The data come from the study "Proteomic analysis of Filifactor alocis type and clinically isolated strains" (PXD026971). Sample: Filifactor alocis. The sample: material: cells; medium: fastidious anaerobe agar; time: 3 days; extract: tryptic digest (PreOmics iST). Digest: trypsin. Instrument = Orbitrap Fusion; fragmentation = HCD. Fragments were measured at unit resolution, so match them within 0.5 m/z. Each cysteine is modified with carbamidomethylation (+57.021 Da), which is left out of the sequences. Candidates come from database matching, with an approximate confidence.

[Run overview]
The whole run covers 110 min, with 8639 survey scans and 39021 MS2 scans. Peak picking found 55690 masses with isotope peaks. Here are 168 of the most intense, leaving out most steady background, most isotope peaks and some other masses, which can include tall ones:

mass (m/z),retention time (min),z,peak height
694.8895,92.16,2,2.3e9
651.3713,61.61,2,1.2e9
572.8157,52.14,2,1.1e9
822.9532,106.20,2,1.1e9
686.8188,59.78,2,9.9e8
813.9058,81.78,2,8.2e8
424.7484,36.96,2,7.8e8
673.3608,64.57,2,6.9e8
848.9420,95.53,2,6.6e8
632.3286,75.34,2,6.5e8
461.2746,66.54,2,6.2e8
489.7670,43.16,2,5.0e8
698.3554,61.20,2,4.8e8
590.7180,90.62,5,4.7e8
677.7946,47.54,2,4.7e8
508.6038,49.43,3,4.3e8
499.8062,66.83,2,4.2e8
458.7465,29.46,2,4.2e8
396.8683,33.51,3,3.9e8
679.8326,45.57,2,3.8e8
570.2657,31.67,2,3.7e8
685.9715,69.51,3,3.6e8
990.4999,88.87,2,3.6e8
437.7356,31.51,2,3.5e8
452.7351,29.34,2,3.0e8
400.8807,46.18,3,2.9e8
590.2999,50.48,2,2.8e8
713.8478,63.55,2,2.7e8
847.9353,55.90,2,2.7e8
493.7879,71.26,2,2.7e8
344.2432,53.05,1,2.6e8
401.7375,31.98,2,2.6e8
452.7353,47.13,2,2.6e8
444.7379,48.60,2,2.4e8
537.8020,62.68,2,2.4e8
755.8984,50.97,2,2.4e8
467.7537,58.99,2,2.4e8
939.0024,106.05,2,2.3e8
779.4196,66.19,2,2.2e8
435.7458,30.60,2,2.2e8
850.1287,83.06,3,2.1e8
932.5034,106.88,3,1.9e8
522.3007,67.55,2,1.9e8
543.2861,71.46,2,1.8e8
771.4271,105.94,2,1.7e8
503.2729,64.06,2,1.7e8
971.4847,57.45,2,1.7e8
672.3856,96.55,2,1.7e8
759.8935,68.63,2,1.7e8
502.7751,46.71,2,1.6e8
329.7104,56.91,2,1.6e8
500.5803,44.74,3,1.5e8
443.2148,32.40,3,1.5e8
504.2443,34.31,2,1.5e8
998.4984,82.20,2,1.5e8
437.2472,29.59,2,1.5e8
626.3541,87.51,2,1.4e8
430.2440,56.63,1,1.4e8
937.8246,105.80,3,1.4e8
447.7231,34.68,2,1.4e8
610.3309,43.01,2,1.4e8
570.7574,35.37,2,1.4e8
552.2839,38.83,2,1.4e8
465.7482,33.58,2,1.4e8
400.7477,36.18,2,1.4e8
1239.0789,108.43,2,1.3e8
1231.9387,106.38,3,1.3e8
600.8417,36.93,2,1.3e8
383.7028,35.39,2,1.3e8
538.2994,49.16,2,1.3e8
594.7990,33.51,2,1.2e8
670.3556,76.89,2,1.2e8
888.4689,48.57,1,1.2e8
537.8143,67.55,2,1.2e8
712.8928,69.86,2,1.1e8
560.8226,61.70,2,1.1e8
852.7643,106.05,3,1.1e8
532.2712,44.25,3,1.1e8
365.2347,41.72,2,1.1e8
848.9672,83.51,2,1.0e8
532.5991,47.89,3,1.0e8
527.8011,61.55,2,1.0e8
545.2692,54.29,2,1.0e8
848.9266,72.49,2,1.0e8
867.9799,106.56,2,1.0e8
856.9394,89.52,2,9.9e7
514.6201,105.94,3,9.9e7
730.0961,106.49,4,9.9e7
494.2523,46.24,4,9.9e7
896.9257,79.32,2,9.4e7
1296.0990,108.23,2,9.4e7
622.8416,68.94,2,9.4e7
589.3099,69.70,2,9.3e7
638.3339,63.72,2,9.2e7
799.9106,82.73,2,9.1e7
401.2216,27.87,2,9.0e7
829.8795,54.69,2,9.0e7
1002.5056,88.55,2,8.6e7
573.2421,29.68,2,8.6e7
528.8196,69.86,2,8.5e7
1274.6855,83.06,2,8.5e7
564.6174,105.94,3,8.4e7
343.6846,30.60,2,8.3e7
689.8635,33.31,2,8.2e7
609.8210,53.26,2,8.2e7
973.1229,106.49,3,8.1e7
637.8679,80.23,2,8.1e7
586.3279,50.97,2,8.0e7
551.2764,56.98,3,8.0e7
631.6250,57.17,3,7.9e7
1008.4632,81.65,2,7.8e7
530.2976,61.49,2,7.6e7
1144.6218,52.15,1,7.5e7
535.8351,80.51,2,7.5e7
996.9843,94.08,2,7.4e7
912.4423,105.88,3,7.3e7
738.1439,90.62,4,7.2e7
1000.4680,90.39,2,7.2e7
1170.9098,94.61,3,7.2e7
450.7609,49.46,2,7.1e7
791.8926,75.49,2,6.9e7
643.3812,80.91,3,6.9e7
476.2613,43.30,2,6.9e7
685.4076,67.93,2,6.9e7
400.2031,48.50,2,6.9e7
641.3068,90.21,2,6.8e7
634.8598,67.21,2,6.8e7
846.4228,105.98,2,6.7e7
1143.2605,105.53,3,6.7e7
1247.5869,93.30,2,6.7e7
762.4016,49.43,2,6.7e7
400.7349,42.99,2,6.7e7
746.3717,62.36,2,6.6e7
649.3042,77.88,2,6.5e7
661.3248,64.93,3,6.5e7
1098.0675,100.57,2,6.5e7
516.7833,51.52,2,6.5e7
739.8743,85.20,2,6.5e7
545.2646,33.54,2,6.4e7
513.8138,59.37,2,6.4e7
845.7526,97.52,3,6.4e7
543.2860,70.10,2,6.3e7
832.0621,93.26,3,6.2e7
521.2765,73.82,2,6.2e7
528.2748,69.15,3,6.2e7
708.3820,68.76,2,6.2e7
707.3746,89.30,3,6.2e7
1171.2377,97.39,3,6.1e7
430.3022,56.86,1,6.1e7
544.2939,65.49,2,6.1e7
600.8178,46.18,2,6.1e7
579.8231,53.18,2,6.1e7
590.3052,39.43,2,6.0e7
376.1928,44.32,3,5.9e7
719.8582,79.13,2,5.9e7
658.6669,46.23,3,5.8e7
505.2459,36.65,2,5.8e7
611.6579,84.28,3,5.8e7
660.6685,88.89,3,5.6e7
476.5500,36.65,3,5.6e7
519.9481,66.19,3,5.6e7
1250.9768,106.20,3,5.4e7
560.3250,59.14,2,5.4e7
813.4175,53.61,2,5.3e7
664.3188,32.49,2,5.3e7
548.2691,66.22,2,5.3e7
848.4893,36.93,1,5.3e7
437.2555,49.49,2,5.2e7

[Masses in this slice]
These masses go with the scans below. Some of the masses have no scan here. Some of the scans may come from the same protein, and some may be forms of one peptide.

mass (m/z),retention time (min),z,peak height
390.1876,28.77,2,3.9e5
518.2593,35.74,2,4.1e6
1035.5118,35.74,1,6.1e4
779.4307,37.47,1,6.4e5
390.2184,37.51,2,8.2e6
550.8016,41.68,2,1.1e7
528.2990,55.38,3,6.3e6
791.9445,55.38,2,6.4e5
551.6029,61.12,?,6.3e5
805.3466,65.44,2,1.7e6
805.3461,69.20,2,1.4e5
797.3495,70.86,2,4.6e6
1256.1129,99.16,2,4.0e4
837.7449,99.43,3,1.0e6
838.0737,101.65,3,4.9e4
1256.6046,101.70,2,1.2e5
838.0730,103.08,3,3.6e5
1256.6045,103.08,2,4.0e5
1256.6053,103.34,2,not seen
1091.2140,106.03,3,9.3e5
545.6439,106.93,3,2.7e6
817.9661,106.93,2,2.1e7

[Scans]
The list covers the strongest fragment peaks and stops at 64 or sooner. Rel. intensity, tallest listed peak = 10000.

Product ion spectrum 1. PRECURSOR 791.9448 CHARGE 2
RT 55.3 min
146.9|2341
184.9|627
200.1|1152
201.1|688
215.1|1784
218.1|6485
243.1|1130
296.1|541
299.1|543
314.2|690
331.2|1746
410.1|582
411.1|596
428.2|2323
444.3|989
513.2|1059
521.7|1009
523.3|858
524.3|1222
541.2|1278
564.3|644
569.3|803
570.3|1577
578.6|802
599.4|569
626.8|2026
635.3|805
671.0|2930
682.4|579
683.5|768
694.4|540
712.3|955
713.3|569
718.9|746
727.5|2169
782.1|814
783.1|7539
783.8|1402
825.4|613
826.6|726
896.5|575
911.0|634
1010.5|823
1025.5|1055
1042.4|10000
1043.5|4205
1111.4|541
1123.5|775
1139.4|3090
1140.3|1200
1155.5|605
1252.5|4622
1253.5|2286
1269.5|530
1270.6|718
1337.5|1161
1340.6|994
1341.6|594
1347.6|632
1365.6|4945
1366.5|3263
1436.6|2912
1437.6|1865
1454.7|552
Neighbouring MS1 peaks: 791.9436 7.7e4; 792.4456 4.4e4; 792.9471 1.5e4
Leading candidate: ELANIPSREELIAK, 99%
Protein: Large ribosomal subunit protein uL10 (rplJ, D6GQ78)
Explained peaks: 146.9 [y1] | 200.1 [y2-H2O] | 215.1 [a2] | 218.1 [y2] | 243.1 [b2] | 296.1 [b3-H2O] | 331.2 [y3] | 410.1 [b4-H2O] | 411.1 [b4-NH3] | 428.2 [b4] | 444.3 [y4] | 513.2 [a5] | 521.7 [y9²⁺] | 523.3 [b5-H2O] | 524.3 [b5-NH3] | 541.2 [b5] | 569.3 [y10-H2O²⁺] | 570.3 [b10²⁺] | 578.6 [y10²⁺] | 635.3 [y11²⁺] | 671.0 [y12²⁺] | 683.5 [b12²⁺] | 727.5 [y13²⁺] | 783.1 [precursor-H2O²⁺] | 783.8 [precursor-NH3²⁺] | 1010.5 [b9] | 1025.5 [y9-NH3] | 1042.4 [y9] | 1043.5 [y9 isotope] | 1111.4 [a10] | 1139.4 [b10] | 1140.3 [b10 isotope] | 1155.5 [y10] | 1252.5 [b11] | 1253.5 [b11 isotope] | 1269.5 [y11] | 1340.6 [y12] | 1341.6 [y12 isotope] | 1347.6 [b12-H2O] | 1365.6 [b12] | 1366.5 [b12 isotope] | 1436.6 [b13] | 1437.6 [b13 isotope]

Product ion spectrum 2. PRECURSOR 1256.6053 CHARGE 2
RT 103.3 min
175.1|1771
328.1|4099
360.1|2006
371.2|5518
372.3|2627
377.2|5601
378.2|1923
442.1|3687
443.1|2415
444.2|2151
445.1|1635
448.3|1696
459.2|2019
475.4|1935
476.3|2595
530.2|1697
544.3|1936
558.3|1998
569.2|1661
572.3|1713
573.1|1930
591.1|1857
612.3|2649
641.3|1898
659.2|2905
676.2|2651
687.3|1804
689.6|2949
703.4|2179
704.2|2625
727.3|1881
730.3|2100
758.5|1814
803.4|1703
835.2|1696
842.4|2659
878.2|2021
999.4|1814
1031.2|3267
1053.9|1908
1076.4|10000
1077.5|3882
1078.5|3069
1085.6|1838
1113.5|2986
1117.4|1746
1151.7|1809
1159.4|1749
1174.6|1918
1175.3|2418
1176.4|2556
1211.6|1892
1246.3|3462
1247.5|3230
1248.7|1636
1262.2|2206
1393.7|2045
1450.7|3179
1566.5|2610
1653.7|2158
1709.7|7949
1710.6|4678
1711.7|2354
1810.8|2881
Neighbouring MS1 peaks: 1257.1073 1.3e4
Leading candidate: FNDVDLVGSN(deam)GFAVSFDDAVAPVR, 95%
Protein: Large ribosomal subunit protein uL10 (rplJ, D6GQ78)
Explained peaks: 175.1 [y1] | 360.1 [b3-NH3] | 371.2 [y3] | 377.2 [b3] | 378.2 [b3 isotope] | 442.1 [y4] | 459.2 [b4-NH3] | 573.1 [b5-H2O] | 591.1 [b5] | 612.3 [y6] | 687.3 [b6-NH3] | 704.2 [b6] | 727.3 [y7] | 803.4 [b7] | 842.4 [y8] | 1076.4 [y10] | 1077.5 [y10 isotope] | 1393.7 [y13] | 1450.7 [y14] | 1653.7 [b16-NH3] | 1709.7 [y17] | 1710.6 [y17 isotope]

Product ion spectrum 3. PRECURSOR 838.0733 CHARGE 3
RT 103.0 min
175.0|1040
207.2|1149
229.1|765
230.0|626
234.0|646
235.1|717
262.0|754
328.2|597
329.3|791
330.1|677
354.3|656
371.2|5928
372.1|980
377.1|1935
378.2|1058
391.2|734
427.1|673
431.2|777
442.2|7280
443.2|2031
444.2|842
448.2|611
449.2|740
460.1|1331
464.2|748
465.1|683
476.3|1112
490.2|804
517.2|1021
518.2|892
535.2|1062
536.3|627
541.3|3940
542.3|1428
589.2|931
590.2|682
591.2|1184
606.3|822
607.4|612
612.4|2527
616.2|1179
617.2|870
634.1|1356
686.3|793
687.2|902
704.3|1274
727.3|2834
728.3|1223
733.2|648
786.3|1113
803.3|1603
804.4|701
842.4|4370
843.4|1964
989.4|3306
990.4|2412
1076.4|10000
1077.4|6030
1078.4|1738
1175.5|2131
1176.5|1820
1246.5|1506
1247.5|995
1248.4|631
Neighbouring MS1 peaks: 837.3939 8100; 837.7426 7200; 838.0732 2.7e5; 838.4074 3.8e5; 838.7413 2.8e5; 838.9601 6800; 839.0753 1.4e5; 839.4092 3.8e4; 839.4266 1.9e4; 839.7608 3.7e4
Same neutral mass as scan 2, at another charge and at about the same time. Recurring here: scan 2's b7, y1, y3, y4, y6, y7, y8 and y10.
Leading candidate: FNDVDLVGSN(deam)GFAVSFDDAVAPVR, 85%
Protein: Large ribosomal subunit protein uL10 (rplJ, D6GQ78)
Explained peaks: 175.0 [y1] | 234.0 [a2] | 262.0 [b2] | 371.2 [y3] | 372.1 [y3 isotope] | 377.1 [b3] | 442.2 [y4] | 443.2 [y4 isotope] | 448.2 [a4] | 476.3 [b4] | 541.3 [y5] | 542.3 [y5 isotope] | 591.2 [b5] | 612.4 [y6] | 634.1 [b12²⁺] | 686.3 [b6-H2O] | 687.2 [b6-NH3] | 704.3 [b6] | 727.3 [y7] | 728.3 [y7 isotope] | 786.3 [b7-NH3] | 803.3 [b7] | 804.4 [b7 isotope] | 842.4 [y8] | 843.4 [y8 isotope] | 989.4 [y9] | 990.4 [y9 isotope] | 1076.4 [y10] | 1077.4 [y10 isotope] | 1175.5 [y11] | 1176.5 [y11 isotope] | 1246.5 [y12] | 1247.5 [y12 isotope]

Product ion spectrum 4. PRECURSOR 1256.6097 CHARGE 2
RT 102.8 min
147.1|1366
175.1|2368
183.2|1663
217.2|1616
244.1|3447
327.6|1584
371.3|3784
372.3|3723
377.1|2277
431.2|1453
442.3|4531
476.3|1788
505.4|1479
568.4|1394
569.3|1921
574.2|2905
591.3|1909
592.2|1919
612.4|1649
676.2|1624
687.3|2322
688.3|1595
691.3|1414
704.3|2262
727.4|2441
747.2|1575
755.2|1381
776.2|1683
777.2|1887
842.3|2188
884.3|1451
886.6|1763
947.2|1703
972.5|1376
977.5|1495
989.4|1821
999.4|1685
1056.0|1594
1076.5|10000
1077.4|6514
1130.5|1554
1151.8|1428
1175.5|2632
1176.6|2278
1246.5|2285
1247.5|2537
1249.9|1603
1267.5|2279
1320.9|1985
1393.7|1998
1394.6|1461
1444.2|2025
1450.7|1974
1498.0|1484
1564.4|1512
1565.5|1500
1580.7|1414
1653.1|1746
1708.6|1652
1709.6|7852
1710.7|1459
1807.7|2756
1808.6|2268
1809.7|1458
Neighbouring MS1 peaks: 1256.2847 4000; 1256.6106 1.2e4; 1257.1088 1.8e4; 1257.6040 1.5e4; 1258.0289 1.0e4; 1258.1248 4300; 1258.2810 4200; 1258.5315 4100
The same neutral mass as scan 3, in a different charge state and at about the same time. Recurring here: that scan's y3, y4, y6, y7, y9, y10, y11 and y12.
Leading candidate: FNDVDLVGSN(deam)GFAVSFDDAVAPVR, 80%; else FNDVDLVGSNGFAVSFDDAVAPVR with an M+1 precursor, 15%
The extra dalton could be deamidation or an isotope peak.
Protein: Large ribosomal subunit protein uL10 (rplJ, D6GQ78)
Explained peaks, assuming the first: 175.1 [y1] | 244.1 [b2-H2O] | 371.3 [y3] | 377.1 [b3] | 442.3 [y4] | 476.3 [b4] | 574.2 [b5-NH3] | 591.3 [b5] | 612.4 [y6] | 676.2 [a6] | 687.3 [b6-NH3] | 704.3 [b6] | 727.4 [y7] | 842.3 [y8 or b8-H2O] | 972.5 [y9-NH3] | 989.4 [y9] | 1076.5 [y10] | 1077.4 [y10 isotope] | 1175.5 [y11] | 1176.6 [y11 isotope] | 1246.5 [y12] | 1247.5 [precursor-H2O²⁺] | 1393.7 [y13] | 1394.6 [y13 isotope] | 1450.7 [y14] | 1709.6 [y17] | 1710.7 [y17 isotope]

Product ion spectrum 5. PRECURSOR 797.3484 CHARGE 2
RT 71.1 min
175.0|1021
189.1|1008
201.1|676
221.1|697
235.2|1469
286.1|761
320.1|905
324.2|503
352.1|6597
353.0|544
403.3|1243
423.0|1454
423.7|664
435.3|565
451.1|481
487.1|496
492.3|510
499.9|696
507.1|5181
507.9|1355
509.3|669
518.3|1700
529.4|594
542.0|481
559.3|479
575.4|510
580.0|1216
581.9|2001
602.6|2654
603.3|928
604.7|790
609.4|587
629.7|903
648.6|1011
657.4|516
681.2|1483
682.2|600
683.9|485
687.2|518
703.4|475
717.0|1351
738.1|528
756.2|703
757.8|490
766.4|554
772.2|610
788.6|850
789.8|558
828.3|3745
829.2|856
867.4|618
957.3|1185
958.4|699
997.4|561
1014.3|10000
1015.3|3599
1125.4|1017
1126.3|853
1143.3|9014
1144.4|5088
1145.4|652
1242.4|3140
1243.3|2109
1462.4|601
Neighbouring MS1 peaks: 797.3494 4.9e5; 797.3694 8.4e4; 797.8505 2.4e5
Leading candidate: MGYVEGEFYDVER, 99%
Protein: Large ribosomal subunit protein uL10 (rplJ, D6GQ78)
Explained peaks: 175.0 [y1] | 189.1 [b2] | 286.1 [y2-H2O] | 324.2 [a3] | 352.1 [b3] | 353.0 [b3 isotope] | 403.3 [y3] | 423.0 [a4] | 451.1 [b4] | 518.3 [y4] | 580.0 [b5] | 681.2 [y5] | 682.2 [y5 isotope] | 703.4 [y11²⁺] | 766.4 [b7] | 788.6 [precursor-H2O²⁺] | 828.3 [y6] | 829.2 [y6 isotope] | 957.3 [y7] | 958.4 [y7 isotope] | 997.4 [y8-NH3] | 1014.3 [y8] | 1015.3 [y8 isotope] | 1125.4 [y9-H2O] | 1126.3 [y9-H2O isotope] | 1143.3 [y9] | 1144.4 [y9 isotope] | 1242.4 [y10] | 1243.3 [y10 isotope] | 1462.4 [y12]

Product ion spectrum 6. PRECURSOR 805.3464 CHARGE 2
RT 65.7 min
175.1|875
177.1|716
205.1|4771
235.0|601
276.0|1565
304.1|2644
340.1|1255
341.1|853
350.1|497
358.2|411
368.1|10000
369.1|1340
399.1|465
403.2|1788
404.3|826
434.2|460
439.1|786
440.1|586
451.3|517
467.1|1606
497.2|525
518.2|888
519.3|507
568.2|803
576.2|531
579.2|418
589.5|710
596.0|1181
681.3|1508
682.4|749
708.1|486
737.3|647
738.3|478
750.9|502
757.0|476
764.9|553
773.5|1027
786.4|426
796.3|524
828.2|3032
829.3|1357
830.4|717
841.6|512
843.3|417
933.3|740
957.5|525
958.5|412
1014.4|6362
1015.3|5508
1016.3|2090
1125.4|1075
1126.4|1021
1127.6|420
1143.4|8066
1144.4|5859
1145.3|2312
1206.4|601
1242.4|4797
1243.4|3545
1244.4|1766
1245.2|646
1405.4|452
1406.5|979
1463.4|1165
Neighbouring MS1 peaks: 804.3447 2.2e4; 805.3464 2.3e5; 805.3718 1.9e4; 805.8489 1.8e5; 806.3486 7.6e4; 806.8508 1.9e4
Relative to scan 5, this peptide measures about 16.00 Da heavier. Shared peaks include that scan's y3, y4, y5, y6, y7, y8, y9 and y10. Shifted by that mass: scan 5's b2 to 205.1, b3 to 368.1, b4 to 467.1, b5 to 596.0.
Leading candidate: M(ox)GYVEGEFYDVER, 99%
Protein: Large ribosomal subunit protein uL10 (rplJ, D6GQ78)
Explained peaks: 175.1 [y1] | 177.1 [a2] | 205.1 [b2] | 304.1 [y2] | 340.1 [a3] | 350.1 [b3-H2O] | 368.1 [b3] | 369.1 [b3 isotope] | 403.2 [y3] | 439.1 [a4] | 467.1 [b4] | 518.2 [y4] | 568.2 [a5] | 596.0 [b5] | 681.3 [y5] | 682.4 [y5 isotope] | 796.3 [precursor-H2O²⁺] | 828.2 [y6] | 829.3 [y6 isotope] | 957.5 [y7] | 1014.4 [y8] | 1125.4 [y9-H2O] | 1143.4 [y9] | 1144.4 [y9 isotope] | 1242.4 [y10] | 1243.4 [y10 isotope] | 1405.4 [y11]

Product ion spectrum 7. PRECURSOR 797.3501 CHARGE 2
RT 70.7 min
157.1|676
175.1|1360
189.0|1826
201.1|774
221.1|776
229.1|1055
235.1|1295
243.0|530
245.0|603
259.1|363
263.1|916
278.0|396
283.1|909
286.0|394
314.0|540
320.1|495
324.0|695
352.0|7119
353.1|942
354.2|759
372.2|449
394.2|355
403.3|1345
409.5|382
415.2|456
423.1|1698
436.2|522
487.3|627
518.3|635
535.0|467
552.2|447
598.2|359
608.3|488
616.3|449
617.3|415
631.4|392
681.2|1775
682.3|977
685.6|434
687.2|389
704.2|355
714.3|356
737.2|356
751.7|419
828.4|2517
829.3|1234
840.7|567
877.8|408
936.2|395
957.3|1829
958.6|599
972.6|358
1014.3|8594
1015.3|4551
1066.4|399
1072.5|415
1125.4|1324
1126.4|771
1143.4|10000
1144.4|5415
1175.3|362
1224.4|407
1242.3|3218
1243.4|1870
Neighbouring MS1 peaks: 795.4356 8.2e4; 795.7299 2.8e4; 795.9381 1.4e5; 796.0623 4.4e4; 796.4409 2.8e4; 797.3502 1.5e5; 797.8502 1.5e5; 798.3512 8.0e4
Same precursor as scan 5 and at about the same time. Shared peaks include that scan's y3, y4, y5, y6, y7, y8, y9 and y10.
Leading candidate: MGYVEGEFYDVER, 99%
Protein: Large ribosomal subunit protein uL10 (rplJ, D6GQ78)
Explained peaks: 157.1 [y1-H2O] | 175.1 [y1] | 189.0 [b2] | 324.0 [a3] | 352.0 [b3] | 353.1 [b3 isotope] | 403.3 [y3] | 423.1 [a4] | 518.3 [y4] | 552.2 [a5] | 681.2 [y5] | 682.3 [y5 isotope] | 828.4 [y6] | 829.3 [y6 isotope] | 957.3 [y7] | 1014.3 [y8] | 1015.3 [y8 isotope] | 1125.4 [y9-H2O] | 1143.4 [y9] | 1144.4 [y9 isotope] | 1224.4 [y10-H2O] | 1242.3 [y10] | 1243.4 [y10 isotope]

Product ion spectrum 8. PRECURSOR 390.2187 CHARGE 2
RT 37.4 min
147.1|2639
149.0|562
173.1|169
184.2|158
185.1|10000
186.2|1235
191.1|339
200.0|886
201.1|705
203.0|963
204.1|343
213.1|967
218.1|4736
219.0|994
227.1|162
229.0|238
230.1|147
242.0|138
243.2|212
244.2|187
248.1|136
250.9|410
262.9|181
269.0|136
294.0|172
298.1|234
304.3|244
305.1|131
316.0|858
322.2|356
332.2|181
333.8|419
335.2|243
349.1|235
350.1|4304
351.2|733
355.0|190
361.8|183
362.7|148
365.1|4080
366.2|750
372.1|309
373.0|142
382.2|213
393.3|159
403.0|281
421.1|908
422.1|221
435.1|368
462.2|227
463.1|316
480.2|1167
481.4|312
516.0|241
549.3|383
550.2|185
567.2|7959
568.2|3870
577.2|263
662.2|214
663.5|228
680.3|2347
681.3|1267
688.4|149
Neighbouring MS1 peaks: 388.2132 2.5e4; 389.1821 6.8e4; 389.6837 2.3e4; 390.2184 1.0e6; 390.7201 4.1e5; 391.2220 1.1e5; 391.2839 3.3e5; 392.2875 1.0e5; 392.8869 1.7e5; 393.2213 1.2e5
Leading candidate: VISDFAK, 99%
Protein: Large ribosomal subunit protein uL10 (rplJ, D6GQ78)
Explained peaks: 147.1 [y1] | 185.1 [a2] | 200.0 [y2-H2O] | 213.1 [b2] | 218.1 [y2] | 365.1 [y3] | 366.2 [y3 isotope] | 462.2 [y4-H2O] | 463.1 [y4-NH3] | 480.2 [y4] | 549.3 [y5-H2O] | 567.2 [y5] | 568.2 [y5 isotope] | 662.2 [y6-H2O] | 680.3 [y6] | 681.3 [y6 isotope]

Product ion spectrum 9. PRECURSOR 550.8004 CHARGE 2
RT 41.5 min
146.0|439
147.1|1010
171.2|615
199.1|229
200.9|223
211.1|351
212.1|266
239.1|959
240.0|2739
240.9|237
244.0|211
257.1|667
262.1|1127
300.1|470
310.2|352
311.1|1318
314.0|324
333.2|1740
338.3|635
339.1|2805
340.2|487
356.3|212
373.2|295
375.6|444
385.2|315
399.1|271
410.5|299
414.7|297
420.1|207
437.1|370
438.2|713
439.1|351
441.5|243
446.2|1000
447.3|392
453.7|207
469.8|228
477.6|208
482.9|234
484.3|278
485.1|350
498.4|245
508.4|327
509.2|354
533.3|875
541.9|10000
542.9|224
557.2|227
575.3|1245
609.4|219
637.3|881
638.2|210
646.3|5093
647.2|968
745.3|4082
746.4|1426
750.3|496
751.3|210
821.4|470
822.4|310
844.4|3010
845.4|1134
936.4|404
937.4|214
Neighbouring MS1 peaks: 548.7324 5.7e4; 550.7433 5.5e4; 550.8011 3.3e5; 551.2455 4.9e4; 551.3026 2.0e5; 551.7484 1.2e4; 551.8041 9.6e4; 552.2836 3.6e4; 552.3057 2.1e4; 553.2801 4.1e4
Leading candidate: QQVVAEIADK, 99%
Protein: Large ribosomal subunit protein uL10 (rplJ, D6GQ78)
Explained peaks: 147.1 [y1] | 239.1 [b2-H2O] | 240.0 [b2-NH3] | 244.0 [y2-H2O] | 257.1 [b2] | 262.1 [y2] | 333.2 [y3] | 339.1 [b3-NH3] | 356.3 [b3] | 373.2 [y7²⁺] | 437.1 [b4-H2O] | 438.2 [b4-NH3] | 446.2 [y4] | 447.3 [y4 isotope] | 509.2 [b5-NH3] | 541.9 [precursor-H2O²⁺] | 557.2 [y5-H2O] | 575.3 [y5] | 637.3 [b6-H2O] | 646.3 [y6] | 647.2 [y6 isotope] | 745.3 [y7] | 746.4 [y7 isotope] | 750.3 [b7-H2O] | 821.4 [b8-H2O] | 844.4 [y8] | 845.4 [y8 isotope] | 936.4 [b9-H2O]

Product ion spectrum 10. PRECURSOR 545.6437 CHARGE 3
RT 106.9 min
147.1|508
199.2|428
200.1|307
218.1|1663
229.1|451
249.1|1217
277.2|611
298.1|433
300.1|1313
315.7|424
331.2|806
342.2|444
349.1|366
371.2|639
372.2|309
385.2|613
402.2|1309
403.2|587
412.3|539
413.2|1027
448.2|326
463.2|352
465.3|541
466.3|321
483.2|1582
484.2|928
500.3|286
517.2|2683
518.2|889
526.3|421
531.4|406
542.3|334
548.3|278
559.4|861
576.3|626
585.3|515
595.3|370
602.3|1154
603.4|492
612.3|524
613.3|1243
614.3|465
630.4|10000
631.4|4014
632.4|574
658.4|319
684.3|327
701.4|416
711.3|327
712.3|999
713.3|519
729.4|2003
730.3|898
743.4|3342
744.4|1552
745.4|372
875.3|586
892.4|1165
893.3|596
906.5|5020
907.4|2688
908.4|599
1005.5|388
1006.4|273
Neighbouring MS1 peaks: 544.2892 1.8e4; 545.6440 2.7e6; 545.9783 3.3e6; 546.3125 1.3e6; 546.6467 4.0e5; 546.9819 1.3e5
Leading candidate: APLSNFVYLLDAIAK, 99%
Protein: Large ribosomal subunit protein uL10 (rplJ, D6GQ78)
Explained peaks: 147.1 [y1] | 218.1 [y2] | 331.2 [y3] | 385.2 [y4-NH3] | 402.2 [y4] | 465.3 [b5-H2O] | 483.2 [b5] | 500.3 [y5-NH3] | 517.2 [y5] | 518.2 [y5 isotope] | 602.3 [a6] | 613.3 [b6-NH3 or y6-NH3] | 630.4 [y6] | 631.4 [y6 isotope] | 711.3 [b7-H2O] | 712.3 [b7-NH3] | 713.3 [b7-NH3 isotope] | 729.4 [b7] | 730.3 [b7 isotope] | 743.4 [y7] | 744.4 [y7 isotope] | 892.4 [b8] | 893.3 [b8 isotope] | 906.5 [y8] | 907.4 [y8 isotope]

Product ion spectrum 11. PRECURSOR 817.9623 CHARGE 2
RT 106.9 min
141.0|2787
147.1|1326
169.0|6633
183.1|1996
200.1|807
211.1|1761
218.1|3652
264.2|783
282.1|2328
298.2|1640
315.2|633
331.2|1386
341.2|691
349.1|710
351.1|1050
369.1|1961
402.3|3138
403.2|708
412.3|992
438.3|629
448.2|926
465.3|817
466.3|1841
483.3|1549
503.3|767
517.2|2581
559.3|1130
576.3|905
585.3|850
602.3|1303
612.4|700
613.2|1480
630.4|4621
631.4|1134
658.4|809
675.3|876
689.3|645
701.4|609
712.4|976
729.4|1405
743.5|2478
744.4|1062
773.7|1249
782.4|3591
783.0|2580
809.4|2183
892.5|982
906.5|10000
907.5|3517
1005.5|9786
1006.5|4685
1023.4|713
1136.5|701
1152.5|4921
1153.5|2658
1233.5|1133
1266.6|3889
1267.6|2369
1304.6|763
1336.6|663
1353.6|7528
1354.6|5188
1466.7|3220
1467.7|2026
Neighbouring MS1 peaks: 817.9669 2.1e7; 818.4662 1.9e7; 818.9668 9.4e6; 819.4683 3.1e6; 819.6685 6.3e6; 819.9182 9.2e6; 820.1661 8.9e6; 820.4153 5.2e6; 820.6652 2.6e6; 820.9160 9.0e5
The same neutral mass as scan 10, at another charge and at about the same time. Shared peaks include that scan's y1, y2, y3, y4, y5, y6, y7 and y8.
Leading candidate: APLSNFVYLLDAIAK, 99%
Protein: Large ribosomal subunit protein uL10 (rplJ, D6GQ78)
Explained peaks: 141.0 [a2] | 147.1 [y1] | 169.0 [b2] | 200.1 [y2-H2O] | 218.1 [y2] | 264.2 [b3-H2O] | 282.1 [b3] | 331.2 [y3] | 341.2 [a4] | 351.1 [b4-H2O] | 369.1 [b4] | 402.3 [y4] | 403.2 [y4 isotope] | 465.3 [b5-H2O] | 466.3 [b5-NH3] | 483.3 [b5] | 503.3 [y9²⁺] | 517.2 [y5] | 602.3 [a6] | 613.2 [b6-NH3] | 630.4 [y6] | 631.4 [y6 isotope] | 701.4 [a7] | 712.4 [b7-NH3] | 729.4 [b7] | 743.5 [y7] | 744.4 [y7 isotope] | 782.4 [y14²⁺] | 892.5 [b8] | 906.5 [y8] | 907.5 [y8 isotope] | 1005.5 [y9] | 1006.5 [y9 isotope] | 1152.5 [y10] | 1153.5 [y10 isotope] | 1233.5 [b11] | 1266.6 [y11] | 1267.6 [y11 isotope] | 1304.6 [b12] | 1336.6 [y12-NH3] | 1353.6 [y12] | 1354.6 [y12 isotope] | 1466.7 [y13] | 1467.7 [y13 isotope]

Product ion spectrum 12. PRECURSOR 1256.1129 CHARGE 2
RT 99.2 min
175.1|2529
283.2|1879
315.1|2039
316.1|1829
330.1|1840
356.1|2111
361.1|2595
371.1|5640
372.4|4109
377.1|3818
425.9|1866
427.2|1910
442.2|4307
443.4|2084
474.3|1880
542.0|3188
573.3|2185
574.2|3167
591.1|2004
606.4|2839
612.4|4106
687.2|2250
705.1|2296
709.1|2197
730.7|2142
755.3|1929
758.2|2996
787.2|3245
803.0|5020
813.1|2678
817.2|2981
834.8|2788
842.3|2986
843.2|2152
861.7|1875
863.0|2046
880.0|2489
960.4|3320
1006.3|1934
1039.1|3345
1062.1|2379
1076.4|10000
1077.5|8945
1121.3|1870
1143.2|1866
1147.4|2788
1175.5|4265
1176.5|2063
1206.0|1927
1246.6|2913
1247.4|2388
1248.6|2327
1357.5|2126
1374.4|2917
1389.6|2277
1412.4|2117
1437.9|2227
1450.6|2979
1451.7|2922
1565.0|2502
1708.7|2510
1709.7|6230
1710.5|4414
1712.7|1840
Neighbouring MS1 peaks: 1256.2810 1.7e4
Compared with scan 2, the neutral mass is about 0.98 Da lighter. The peaks in common include scan 2's b3, b5, y1, y3, y4, y6, y10 and y14.
Leading candidate: FNDVDLVGSNGFAVSFDDAVAPVR, 99%
Protein: Large ribosomal subunit protein uL10 (rplJ, D6GQ78)
Explained peaks: 175.1 [y1] | 371.1 [y3] | 377.1 [b3] | 442.2 [y4] | 573.3 [b5-H2O] | 574.2 [b5-NH3] | 591.1 [b5] | 612.4 [y6] | 687.2 [b6-NH3] | 842.3 [y8 or b8-H2O] | 1076.4 [y10] | 1175.5 [y11] | 1176.5 [y11 isotope] | 1246.6 [y12] | 1450.6 [y14] | 1451.7 [y14 isotope] | 1708.7 [y17]

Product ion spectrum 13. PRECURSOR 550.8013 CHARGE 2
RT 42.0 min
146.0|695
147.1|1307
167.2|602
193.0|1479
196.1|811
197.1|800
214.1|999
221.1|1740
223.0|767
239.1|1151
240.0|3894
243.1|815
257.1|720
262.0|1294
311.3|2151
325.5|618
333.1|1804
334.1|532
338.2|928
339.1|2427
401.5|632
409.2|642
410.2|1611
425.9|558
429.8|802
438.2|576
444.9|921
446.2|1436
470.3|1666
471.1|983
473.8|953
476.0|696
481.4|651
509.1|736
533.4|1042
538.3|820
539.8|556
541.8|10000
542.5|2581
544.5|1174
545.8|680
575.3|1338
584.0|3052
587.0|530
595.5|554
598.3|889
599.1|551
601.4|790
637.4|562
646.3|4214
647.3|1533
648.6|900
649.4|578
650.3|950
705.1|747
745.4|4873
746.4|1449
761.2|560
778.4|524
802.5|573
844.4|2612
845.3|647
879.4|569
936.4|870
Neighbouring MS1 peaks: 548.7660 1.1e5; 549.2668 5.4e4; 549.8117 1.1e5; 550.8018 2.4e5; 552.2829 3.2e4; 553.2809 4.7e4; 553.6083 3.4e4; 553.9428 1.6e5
The same precursor as scan 9 and at about the same time. Shared peaks include scan 9's y1, y2, y3, y4, y5, y6, y7 and y8.
Leading candidate: QQVVAEIADK, 99%
Protein: Large ribosomal subunit protein uL10 (rplJ, D6GQ78)
Explained peaks: 147.1 [y1] | 239.1 [b2-H2O] | 240.0 [b2-NH3] | 257.1 [b2] | 262.0 [y2] | 333.1 [y3] | 338.2 [b3-H2O] | 339.1 [b3-NH3] | 438.2 [b4-NH3] | 446.2 [y4] | 541.8 [precursor-H2O²⁺] | 575.3 [y5] | 637.4 [b6-H2O] | 646.3 [y6] | 647.3 [y6 isotope] | 745.4 [y7] | 746.4 [y7 isotope] | 844.4 [y8] | 845.3 [y8 isotope] | 936.4 [b9-H2O]

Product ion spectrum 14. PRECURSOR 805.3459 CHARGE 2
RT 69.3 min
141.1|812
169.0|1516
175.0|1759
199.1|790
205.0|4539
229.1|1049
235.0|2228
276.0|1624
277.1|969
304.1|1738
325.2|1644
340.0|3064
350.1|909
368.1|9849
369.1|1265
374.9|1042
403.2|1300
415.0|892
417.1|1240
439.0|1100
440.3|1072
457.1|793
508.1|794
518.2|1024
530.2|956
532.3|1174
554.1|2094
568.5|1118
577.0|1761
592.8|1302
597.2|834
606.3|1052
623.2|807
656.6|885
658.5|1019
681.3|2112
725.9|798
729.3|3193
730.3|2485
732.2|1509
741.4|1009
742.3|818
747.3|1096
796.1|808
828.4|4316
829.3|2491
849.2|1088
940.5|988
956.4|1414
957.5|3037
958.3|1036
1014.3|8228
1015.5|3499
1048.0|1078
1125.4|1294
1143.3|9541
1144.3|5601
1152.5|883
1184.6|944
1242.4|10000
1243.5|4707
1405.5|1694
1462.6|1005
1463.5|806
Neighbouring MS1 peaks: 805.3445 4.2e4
The same precursor as scan 6, but 4 min later. The peaks in common include scan 6's y4, y5, y6, y7, y8, y9, y10 and y11.
Leading candidate: M(ox)GYVEGEFYDVER, 99%
Protein: Large ribosomal subunit protein uL10 (rplJ, D6GQ78)
Explained peaks: 175.0 [y1] | 205.0 [b2] | 304.1 [y2] | 340.0 [a3] | 350.1 [b3-H2O] | 368.1 [b3] | 369.1 [b3 isotope] | 403.2 [y3] | 439.0 [a4] | 508.1 [y8²⁺] | 518.2 [y4] | 681.3 [y5] | 796.1 [precursor-H2O²⁺] | 828.4 [y6] | 829.3 [y6 isotope] | 957.5 [y7] | 958.3 [y7 isotope] | 1014.3 [y8] | 1015.5 [y8 isotope] | 1125.4 [y9-H2O] | 1143.3 [y9] | 1144.3 [y9 isotope] | 1242.4 [y10] | 1243.5 [y10 isotope] | 1405.5 [y11] | 1462.6 [y12] | 1463.5 [y12 isotope]

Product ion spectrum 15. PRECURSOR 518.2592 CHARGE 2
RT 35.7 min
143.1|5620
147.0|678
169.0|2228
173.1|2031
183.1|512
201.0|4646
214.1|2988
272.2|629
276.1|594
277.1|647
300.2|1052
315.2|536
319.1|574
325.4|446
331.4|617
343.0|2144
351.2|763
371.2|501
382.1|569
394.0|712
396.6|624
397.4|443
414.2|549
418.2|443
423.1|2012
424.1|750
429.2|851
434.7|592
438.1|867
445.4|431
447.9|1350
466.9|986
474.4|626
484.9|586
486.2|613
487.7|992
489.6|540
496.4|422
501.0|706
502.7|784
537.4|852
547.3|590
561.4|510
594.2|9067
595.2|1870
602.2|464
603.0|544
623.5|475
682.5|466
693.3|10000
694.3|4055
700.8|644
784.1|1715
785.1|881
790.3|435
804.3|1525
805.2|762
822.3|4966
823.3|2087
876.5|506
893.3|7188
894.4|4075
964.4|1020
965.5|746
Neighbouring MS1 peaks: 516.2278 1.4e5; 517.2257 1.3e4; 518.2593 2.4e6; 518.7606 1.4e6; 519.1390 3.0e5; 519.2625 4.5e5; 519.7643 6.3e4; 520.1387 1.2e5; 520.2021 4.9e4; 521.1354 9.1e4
Leading candidate: AAAEVGNFEK, 99%
Protein: Large ribosomal subunit protein uL10 (rplJ, D6GQ78)
Explained peaks: 143.1 [b2] | 147.0 [y1] | 214.1 [b3] | 276.1 [y2] | 315.2 [a4] | 343.0 [b4] | 414.2 [a5] | 423.1 [y3] | 438.1 [y8-H2O²⁺] | 537.4 [y4] | 594.2 [y5] | 693.3 [y6] | 694.3 [y6 isotope] | 804.3 [y7-H2O] | 822.3 [y7] | 823.3 [y7 isotope] | 893.3 [y8] | 894.4 [y8 isotope] | 964.4 [y9] | 965.5 [y9 isotope]

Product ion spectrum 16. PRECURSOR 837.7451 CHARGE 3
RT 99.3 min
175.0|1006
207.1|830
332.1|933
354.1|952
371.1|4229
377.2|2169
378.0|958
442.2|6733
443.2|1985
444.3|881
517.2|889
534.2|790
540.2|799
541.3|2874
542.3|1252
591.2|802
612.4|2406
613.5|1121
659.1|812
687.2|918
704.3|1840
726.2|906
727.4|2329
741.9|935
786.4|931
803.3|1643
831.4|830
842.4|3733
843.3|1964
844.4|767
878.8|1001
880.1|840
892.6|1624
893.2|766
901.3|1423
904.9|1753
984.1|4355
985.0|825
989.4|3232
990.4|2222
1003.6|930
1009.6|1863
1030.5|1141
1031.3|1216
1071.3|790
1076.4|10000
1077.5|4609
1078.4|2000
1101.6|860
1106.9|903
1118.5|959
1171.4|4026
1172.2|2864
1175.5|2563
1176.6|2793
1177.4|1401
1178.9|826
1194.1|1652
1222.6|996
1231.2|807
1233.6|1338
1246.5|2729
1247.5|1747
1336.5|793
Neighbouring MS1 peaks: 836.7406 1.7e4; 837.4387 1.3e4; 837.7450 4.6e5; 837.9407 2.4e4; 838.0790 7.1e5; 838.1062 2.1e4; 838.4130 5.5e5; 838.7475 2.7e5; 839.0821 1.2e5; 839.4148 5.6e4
The same neutral mass as scan 12, at another charge and at about the same time. Recurring here: scan 12's b5, y1, y3, y4, y6, y10, y11 and y12.
Leading candidate: FNDVDLVGSNGFAVSFDDAVAPVR, 99%
Protein: Large ribosomal subunit protein uL10 (rplJ, D6GQ78)
Explained peaks: 175.0 [y1] | 354.1 [y3-NH3] | 371.1 [y3] | 377.2 [b3] | 442.2 [y4] | 443.2 [y4 isotope] | 541.3 [y5] | 542.3 [y5 isotope] | 591.2 [b5] | 612.4 [y6] | 613.5 [y6 isotope] | 687.2 [b6-NH3] | 704.3 [b6] | 726.2 [y14²⁺] | 727.4 [y7] | 803.3 [b7] | 842.4 [y8] | 893.2 [b17²⁺] | 904.9 [y18²⁺] | 989.4 [y9] | 990.4 [y9 isotope] | 1009.6 [y20-H2O²⁺] | 1071.3 [b21²⁺] | 1076.4 [y10] | 1077.5 [y10 isotope] | 1118.5 [b11] | 1175.5 [y11] | 1246.5 [y12] | 1247.5 [y12 isotope] | 1336.5 [b13]

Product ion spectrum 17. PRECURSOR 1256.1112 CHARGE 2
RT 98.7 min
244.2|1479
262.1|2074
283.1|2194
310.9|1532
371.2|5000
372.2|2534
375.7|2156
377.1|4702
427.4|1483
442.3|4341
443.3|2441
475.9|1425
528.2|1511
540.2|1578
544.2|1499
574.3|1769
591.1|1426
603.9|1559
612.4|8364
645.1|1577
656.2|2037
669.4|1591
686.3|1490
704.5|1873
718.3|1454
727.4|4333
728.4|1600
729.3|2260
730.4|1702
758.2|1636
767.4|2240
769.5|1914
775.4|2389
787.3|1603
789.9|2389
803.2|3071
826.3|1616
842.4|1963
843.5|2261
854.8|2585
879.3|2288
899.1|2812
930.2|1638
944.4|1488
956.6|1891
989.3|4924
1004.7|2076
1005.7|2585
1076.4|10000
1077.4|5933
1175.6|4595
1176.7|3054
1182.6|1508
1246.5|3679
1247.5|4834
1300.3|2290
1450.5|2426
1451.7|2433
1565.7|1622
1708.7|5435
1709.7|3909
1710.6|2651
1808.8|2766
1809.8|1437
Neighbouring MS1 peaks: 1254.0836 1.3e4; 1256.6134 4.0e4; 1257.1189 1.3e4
The same precursor as scan 12 and at about the same time. Shared peaks include scan 12's y3, y4, y6, y10, y11, y12, y14 and y17.
Leading candidate: FNDVDLVGSNGFAVSFDDAVAPVR, 99%
Protein: Large ribosomal subunit protein uL10 (rplJ, D6GQ78)
Explained peaks: 244.2 [b2-H2O] | 262.1 [b2] | 371.2 [y3] | 377.1 [b3] | 442.3 [y4] | 475.9 [b4] | 574.3 [b5-NH3] | 591.1 [b5] | 612.4 [y6] | 686.3 [b6-H2O] | 727.4 [y7] | 728.4 [y7 isotope] | 775.4 [a7] | 803.2 [b7] | 826.3 [y16²⁺] | 842.4 [y8] | 843.5 [b8-NH3] | 854.8 [y17²⁺] | 930.2 [b9-NH3] | 989.3 [y9] | 1076.4 [y10] | 1077.4 [y10 isotope] | 1175.6 [y11] | 1176.7 [y11 isotope] | 1182.6 [y23²⁺] | 1246.5 [y12] | 1450.5 [y14] | 1451.7 [y14 isotope] | 1708.7 [y17] | 1709.7 [y17 isotope]

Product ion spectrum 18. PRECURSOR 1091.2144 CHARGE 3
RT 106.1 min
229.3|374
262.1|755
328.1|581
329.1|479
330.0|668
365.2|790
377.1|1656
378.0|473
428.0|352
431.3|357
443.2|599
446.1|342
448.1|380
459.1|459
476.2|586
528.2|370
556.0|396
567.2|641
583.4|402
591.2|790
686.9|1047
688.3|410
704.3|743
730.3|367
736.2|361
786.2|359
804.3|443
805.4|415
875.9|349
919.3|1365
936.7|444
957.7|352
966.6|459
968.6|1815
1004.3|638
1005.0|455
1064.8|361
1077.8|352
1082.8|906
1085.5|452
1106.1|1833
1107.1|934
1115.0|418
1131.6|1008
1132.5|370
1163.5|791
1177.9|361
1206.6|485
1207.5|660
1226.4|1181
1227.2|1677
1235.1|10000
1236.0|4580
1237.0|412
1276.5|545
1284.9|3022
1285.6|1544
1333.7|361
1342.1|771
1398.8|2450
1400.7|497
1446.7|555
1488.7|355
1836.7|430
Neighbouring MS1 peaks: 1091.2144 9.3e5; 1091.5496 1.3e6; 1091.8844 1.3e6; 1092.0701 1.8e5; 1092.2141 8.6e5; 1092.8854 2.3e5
Relative to scan 16, this peptide measures about 760.41 Da heavier. Recurring here: that scan's b3, b5 and b6. Moved by the same mass, divided by the ion's charge: that scan's y3 to 1131.6 (y10 here), y14²⁺ to 1106.1 (y21²⁺ here), y18²⁺ to 1284.9 (y25²⁺ here).
Leading candidate: FNDVDLVGSNGFAVSFDDAVAPVRVISDFAK, 99%
Protein: Large ribosomal subunit protein uL10 (rplJ, D6GQ78)
Explained peaks: 262.1 [b2] | 365.2 [y3] | 377.1 [b3] | 378.0 [b3 isotope] | 448.1 [a4] | 476.2 [b4] | 567.2 [y5] | 591.2 [b5] | 686.9 [y13²⁺] | 704.3 [b6] | 875.9 [y16²⁺] | 919.3 [y17²⁺] | 968.6 [y18²⁺] | 1077.8 [y20²⁺] | 1106.1 [y21²⁺] | 1131.6 [y10] | 1132.5 [y10 isotope] | 1163.5 [y22²⁺] | 1206.6 [y23²⁺] | 1226.4 [y24-H2O²⁺] | 1235.1 [y24²⁺] | 1284.9 [y25²⁺] | 1398.8 [y27²⁺]

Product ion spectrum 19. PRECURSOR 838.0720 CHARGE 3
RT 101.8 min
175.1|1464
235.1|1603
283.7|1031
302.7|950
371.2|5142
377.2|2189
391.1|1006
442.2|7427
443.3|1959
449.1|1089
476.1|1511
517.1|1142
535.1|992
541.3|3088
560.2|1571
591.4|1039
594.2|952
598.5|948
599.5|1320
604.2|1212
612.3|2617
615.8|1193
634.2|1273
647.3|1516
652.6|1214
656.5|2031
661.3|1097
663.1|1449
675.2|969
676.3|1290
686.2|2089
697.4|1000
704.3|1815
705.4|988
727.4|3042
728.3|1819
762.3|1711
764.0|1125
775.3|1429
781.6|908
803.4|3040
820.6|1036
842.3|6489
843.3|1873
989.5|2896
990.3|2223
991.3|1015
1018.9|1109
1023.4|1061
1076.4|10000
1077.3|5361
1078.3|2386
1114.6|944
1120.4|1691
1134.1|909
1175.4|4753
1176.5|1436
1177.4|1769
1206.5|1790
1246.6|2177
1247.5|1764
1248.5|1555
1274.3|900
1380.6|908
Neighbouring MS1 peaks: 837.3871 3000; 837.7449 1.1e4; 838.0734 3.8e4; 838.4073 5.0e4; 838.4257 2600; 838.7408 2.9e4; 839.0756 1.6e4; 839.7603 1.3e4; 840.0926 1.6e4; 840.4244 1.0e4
The same neutral mass as scan 2, in a different charge state, but 2 min earlier. Recurring here: scan 2's b7, y1, y3, y4, y6, y7, y8 and y10.
Leading candidate: FNDVDLVGSN(deam)GFAVSFDDAVAPVR, 90%
Protein: Large ribosomal subunit protein uL10 (rplJ, D6GQ78)
Explained peaks: 175.1 [y1] | 371.2 [y3] | 377.2 [b3] | 442.2 [y4] | 443.3 [y4 isotope] | 476.1 [b4] | 541.3 [y5] | 612.3 [y6] | 676.3 [a6] | 686.2 [b6-H2O] | 697.4 [y13²⁺] | 704.3 [b6] | 705.4 [b6 isotope] | 727.4 [y7] | 728.3 [y7 isotope] | 762.3 [b15²⁺] | 803.4 [b7] | 842.3 [y8] | 843.3 [y8 isotope] | 989.5 [y9] | 990.3 [y9 isotope] | 1018.9 [y20²⁺] | 1076.4 [y10] | 1077.3 [y10 isotope] | 1120.4 [b22²⁺] | 1175.4 [y11] | 1176.5 [y11 isotope] | 1246.6 [y12] | 1247.5 [y12 isotope]

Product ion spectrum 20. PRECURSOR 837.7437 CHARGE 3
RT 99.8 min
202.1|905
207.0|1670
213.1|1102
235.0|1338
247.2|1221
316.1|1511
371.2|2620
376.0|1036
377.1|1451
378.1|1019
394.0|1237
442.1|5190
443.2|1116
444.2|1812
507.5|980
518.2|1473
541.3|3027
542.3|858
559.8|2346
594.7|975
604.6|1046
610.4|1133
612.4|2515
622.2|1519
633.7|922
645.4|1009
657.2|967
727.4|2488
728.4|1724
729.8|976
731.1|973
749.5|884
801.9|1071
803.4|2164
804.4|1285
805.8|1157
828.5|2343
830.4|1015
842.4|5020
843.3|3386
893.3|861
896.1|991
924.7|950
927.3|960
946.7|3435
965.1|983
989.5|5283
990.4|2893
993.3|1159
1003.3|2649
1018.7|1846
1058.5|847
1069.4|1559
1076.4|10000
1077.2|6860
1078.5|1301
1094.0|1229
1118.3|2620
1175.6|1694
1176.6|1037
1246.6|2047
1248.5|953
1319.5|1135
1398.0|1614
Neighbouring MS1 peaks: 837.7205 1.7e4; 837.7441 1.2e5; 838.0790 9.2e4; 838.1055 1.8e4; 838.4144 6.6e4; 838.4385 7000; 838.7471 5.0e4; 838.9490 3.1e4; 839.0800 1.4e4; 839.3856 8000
Same neutral mass as scan 17, in a different charge state. Shared peaks include scan 17's y4, y6, y7, y8, y9, y10, y11 and y12.
Leading candidate: FNDVDLVGSNGFAVSFDDAVAPVR, 99%
Protein: Large ribosomal subunit protein uL10 (rplJ, D6GQ78)
Explained peaks: 371.2 [y3] | 377.1 [b3] | 442.1 [y4] | 443.2 [y4 isotope] | 541.3 [y5] | 542.3 [y5 isotope] | 612.4 [y6] | 633.7 [b12²⁺] | 727.4 [y7] | 803.4 [b7] | 804.4 [b7 isotope] | 842.4 [y8] | 843.3 [y8 isotope] | 893.3 [b17²⁺] | 989.5 [y9] | 990.4 [y9 isotope] | 1018.7 [y20²⁺] | 1058.5 [y10-H2O] | 1076.4 [y10] | 1077.2 [y10 isotope] | 1175.6 [y11] | 1176.6 [y11 isotope] | 1246.6 [y12]

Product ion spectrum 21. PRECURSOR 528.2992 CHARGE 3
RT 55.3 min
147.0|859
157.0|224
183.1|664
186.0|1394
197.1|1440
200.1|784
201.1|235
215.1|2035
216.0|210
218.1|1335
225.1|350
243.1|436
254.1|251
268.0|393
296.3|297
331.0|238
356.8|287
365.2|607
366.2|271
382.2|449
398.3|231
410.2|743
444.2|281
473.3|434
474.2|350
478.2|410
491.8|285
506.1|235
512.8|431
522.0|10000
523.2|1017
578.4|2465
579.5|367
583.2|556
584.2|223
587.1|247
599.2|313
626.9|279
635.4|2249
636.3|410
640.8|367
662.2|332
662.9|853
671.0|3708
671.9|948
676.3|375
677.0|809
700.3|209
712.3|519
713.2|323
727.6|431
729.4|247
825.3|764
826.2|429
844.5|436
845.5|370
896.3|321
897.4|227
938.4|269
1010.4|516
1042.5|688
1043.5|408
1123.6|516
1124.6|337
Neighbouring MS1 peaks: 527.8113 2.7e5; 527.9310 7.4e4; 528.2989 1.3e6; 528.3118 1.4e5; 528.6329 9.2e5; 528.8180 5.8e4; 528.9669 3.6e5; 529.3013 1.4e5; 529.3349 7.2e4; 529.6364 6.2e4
Same neutral mass as scan 1, at another charge and at about the same time. Recurring here: scan 1's y3, y4, y9, y9²⁺, y10²⁺, y11²⁺, y12²⁺ and y13²⁺.
Leading candidate: ELANIPSREELIAK, 98%
Protein: Large ribosomal subunit protein uL10 (rplJ, D6GQ78)
Explained peaks: 147.0 [y1] | 200.1 [y2-H2O] | 215.1 [a2] | 218.1 [y2] | 225.1 [b2-H2O] | 243.1 [b2] | 331.0 [y3] | 410.2 [b4-H2O] | 444.2 [y4] | 473.3 [y8²⁺] | 522.0 [y9²⁺] | 578.4 [y10²⁺] | 635.4 [y11²⁺] | 671.0 [y12²⁺] | 727.6 [y13²⁺] | 1010.4 [b9] | 1042.5 [y9] | 1043.5 [y9 isotope]

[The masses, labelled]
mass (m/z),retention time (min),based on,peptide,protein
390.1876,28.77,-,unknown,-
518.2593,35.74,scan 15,AAAEVGNFEK,rplJ
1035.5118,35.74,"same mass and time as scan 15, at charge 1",AAAEVGNFEK,rplJ
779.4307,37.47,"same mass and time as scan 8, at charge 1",VISDFAK,rplJ
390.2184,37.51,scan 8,VISDFAK,rplJ
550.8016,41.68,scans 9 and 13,QQVVAEIADK,rplJ
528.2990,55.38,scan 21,ELANIPSREELIAK,rplJ
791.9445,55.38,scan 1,ELANIPSREELIAK,rplJ
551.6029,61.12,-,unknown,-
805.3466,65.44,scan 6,M(ox)GYVEGEFYDVER,rplJ
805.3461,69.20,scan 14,M(ox)GYVEGEFYDVER,rplJ
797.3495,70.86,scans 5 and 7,MGYVEGEFYDVER,rplJ
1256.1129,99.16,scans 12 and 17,FNDVDLVGSNGFAVSFDDAVAPVR,rplJ
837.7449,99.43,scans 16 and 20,FNDVDLVGSNGFAVSFDDAVAPVR,rplJ
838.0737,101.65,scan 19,FNDVDLVGSN(deam)GFAVSFDDAVAPVR,rplJ
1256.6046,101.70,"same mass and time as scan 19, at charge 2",FNDVDLVGSN(deam)GFAVSFDDAVAPVR,rplJ
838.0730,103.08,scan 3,FNDVDLVGSN(deam)GFAVSFDDAVAPVR,rplJ
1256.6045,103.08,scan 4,FNDVDLVGSN(deam)GFAVSFDDAVAPVR (uncertain),rplJ
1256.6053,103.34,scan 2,FNDVDLVGSN(deam)GFAVSFDDAVAPVR,rplJ
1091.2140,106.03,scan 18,FNDVDLVGSNGFAVSFDDAVAPVRVISDFAK,rplJ
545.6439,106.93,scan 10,APLSNFVYLLDAIAK,rplJ
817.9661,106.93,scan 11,APLSNFVYLLDAIAK,rplJ

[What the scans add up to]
- Scans 1, 2, 3, 4, 5, 6, 7, 8, 9, 10, 11, 12, 13, 14, 15, 16, 17, 18, 19, 20 and 21: 8 peptides of Large ribosomal subunit protein uL10 (rplJ, D6GQ78). These scans cover residues 9-18, 63-103, 112-124, 127-140 and 147-161 of its 171 residues.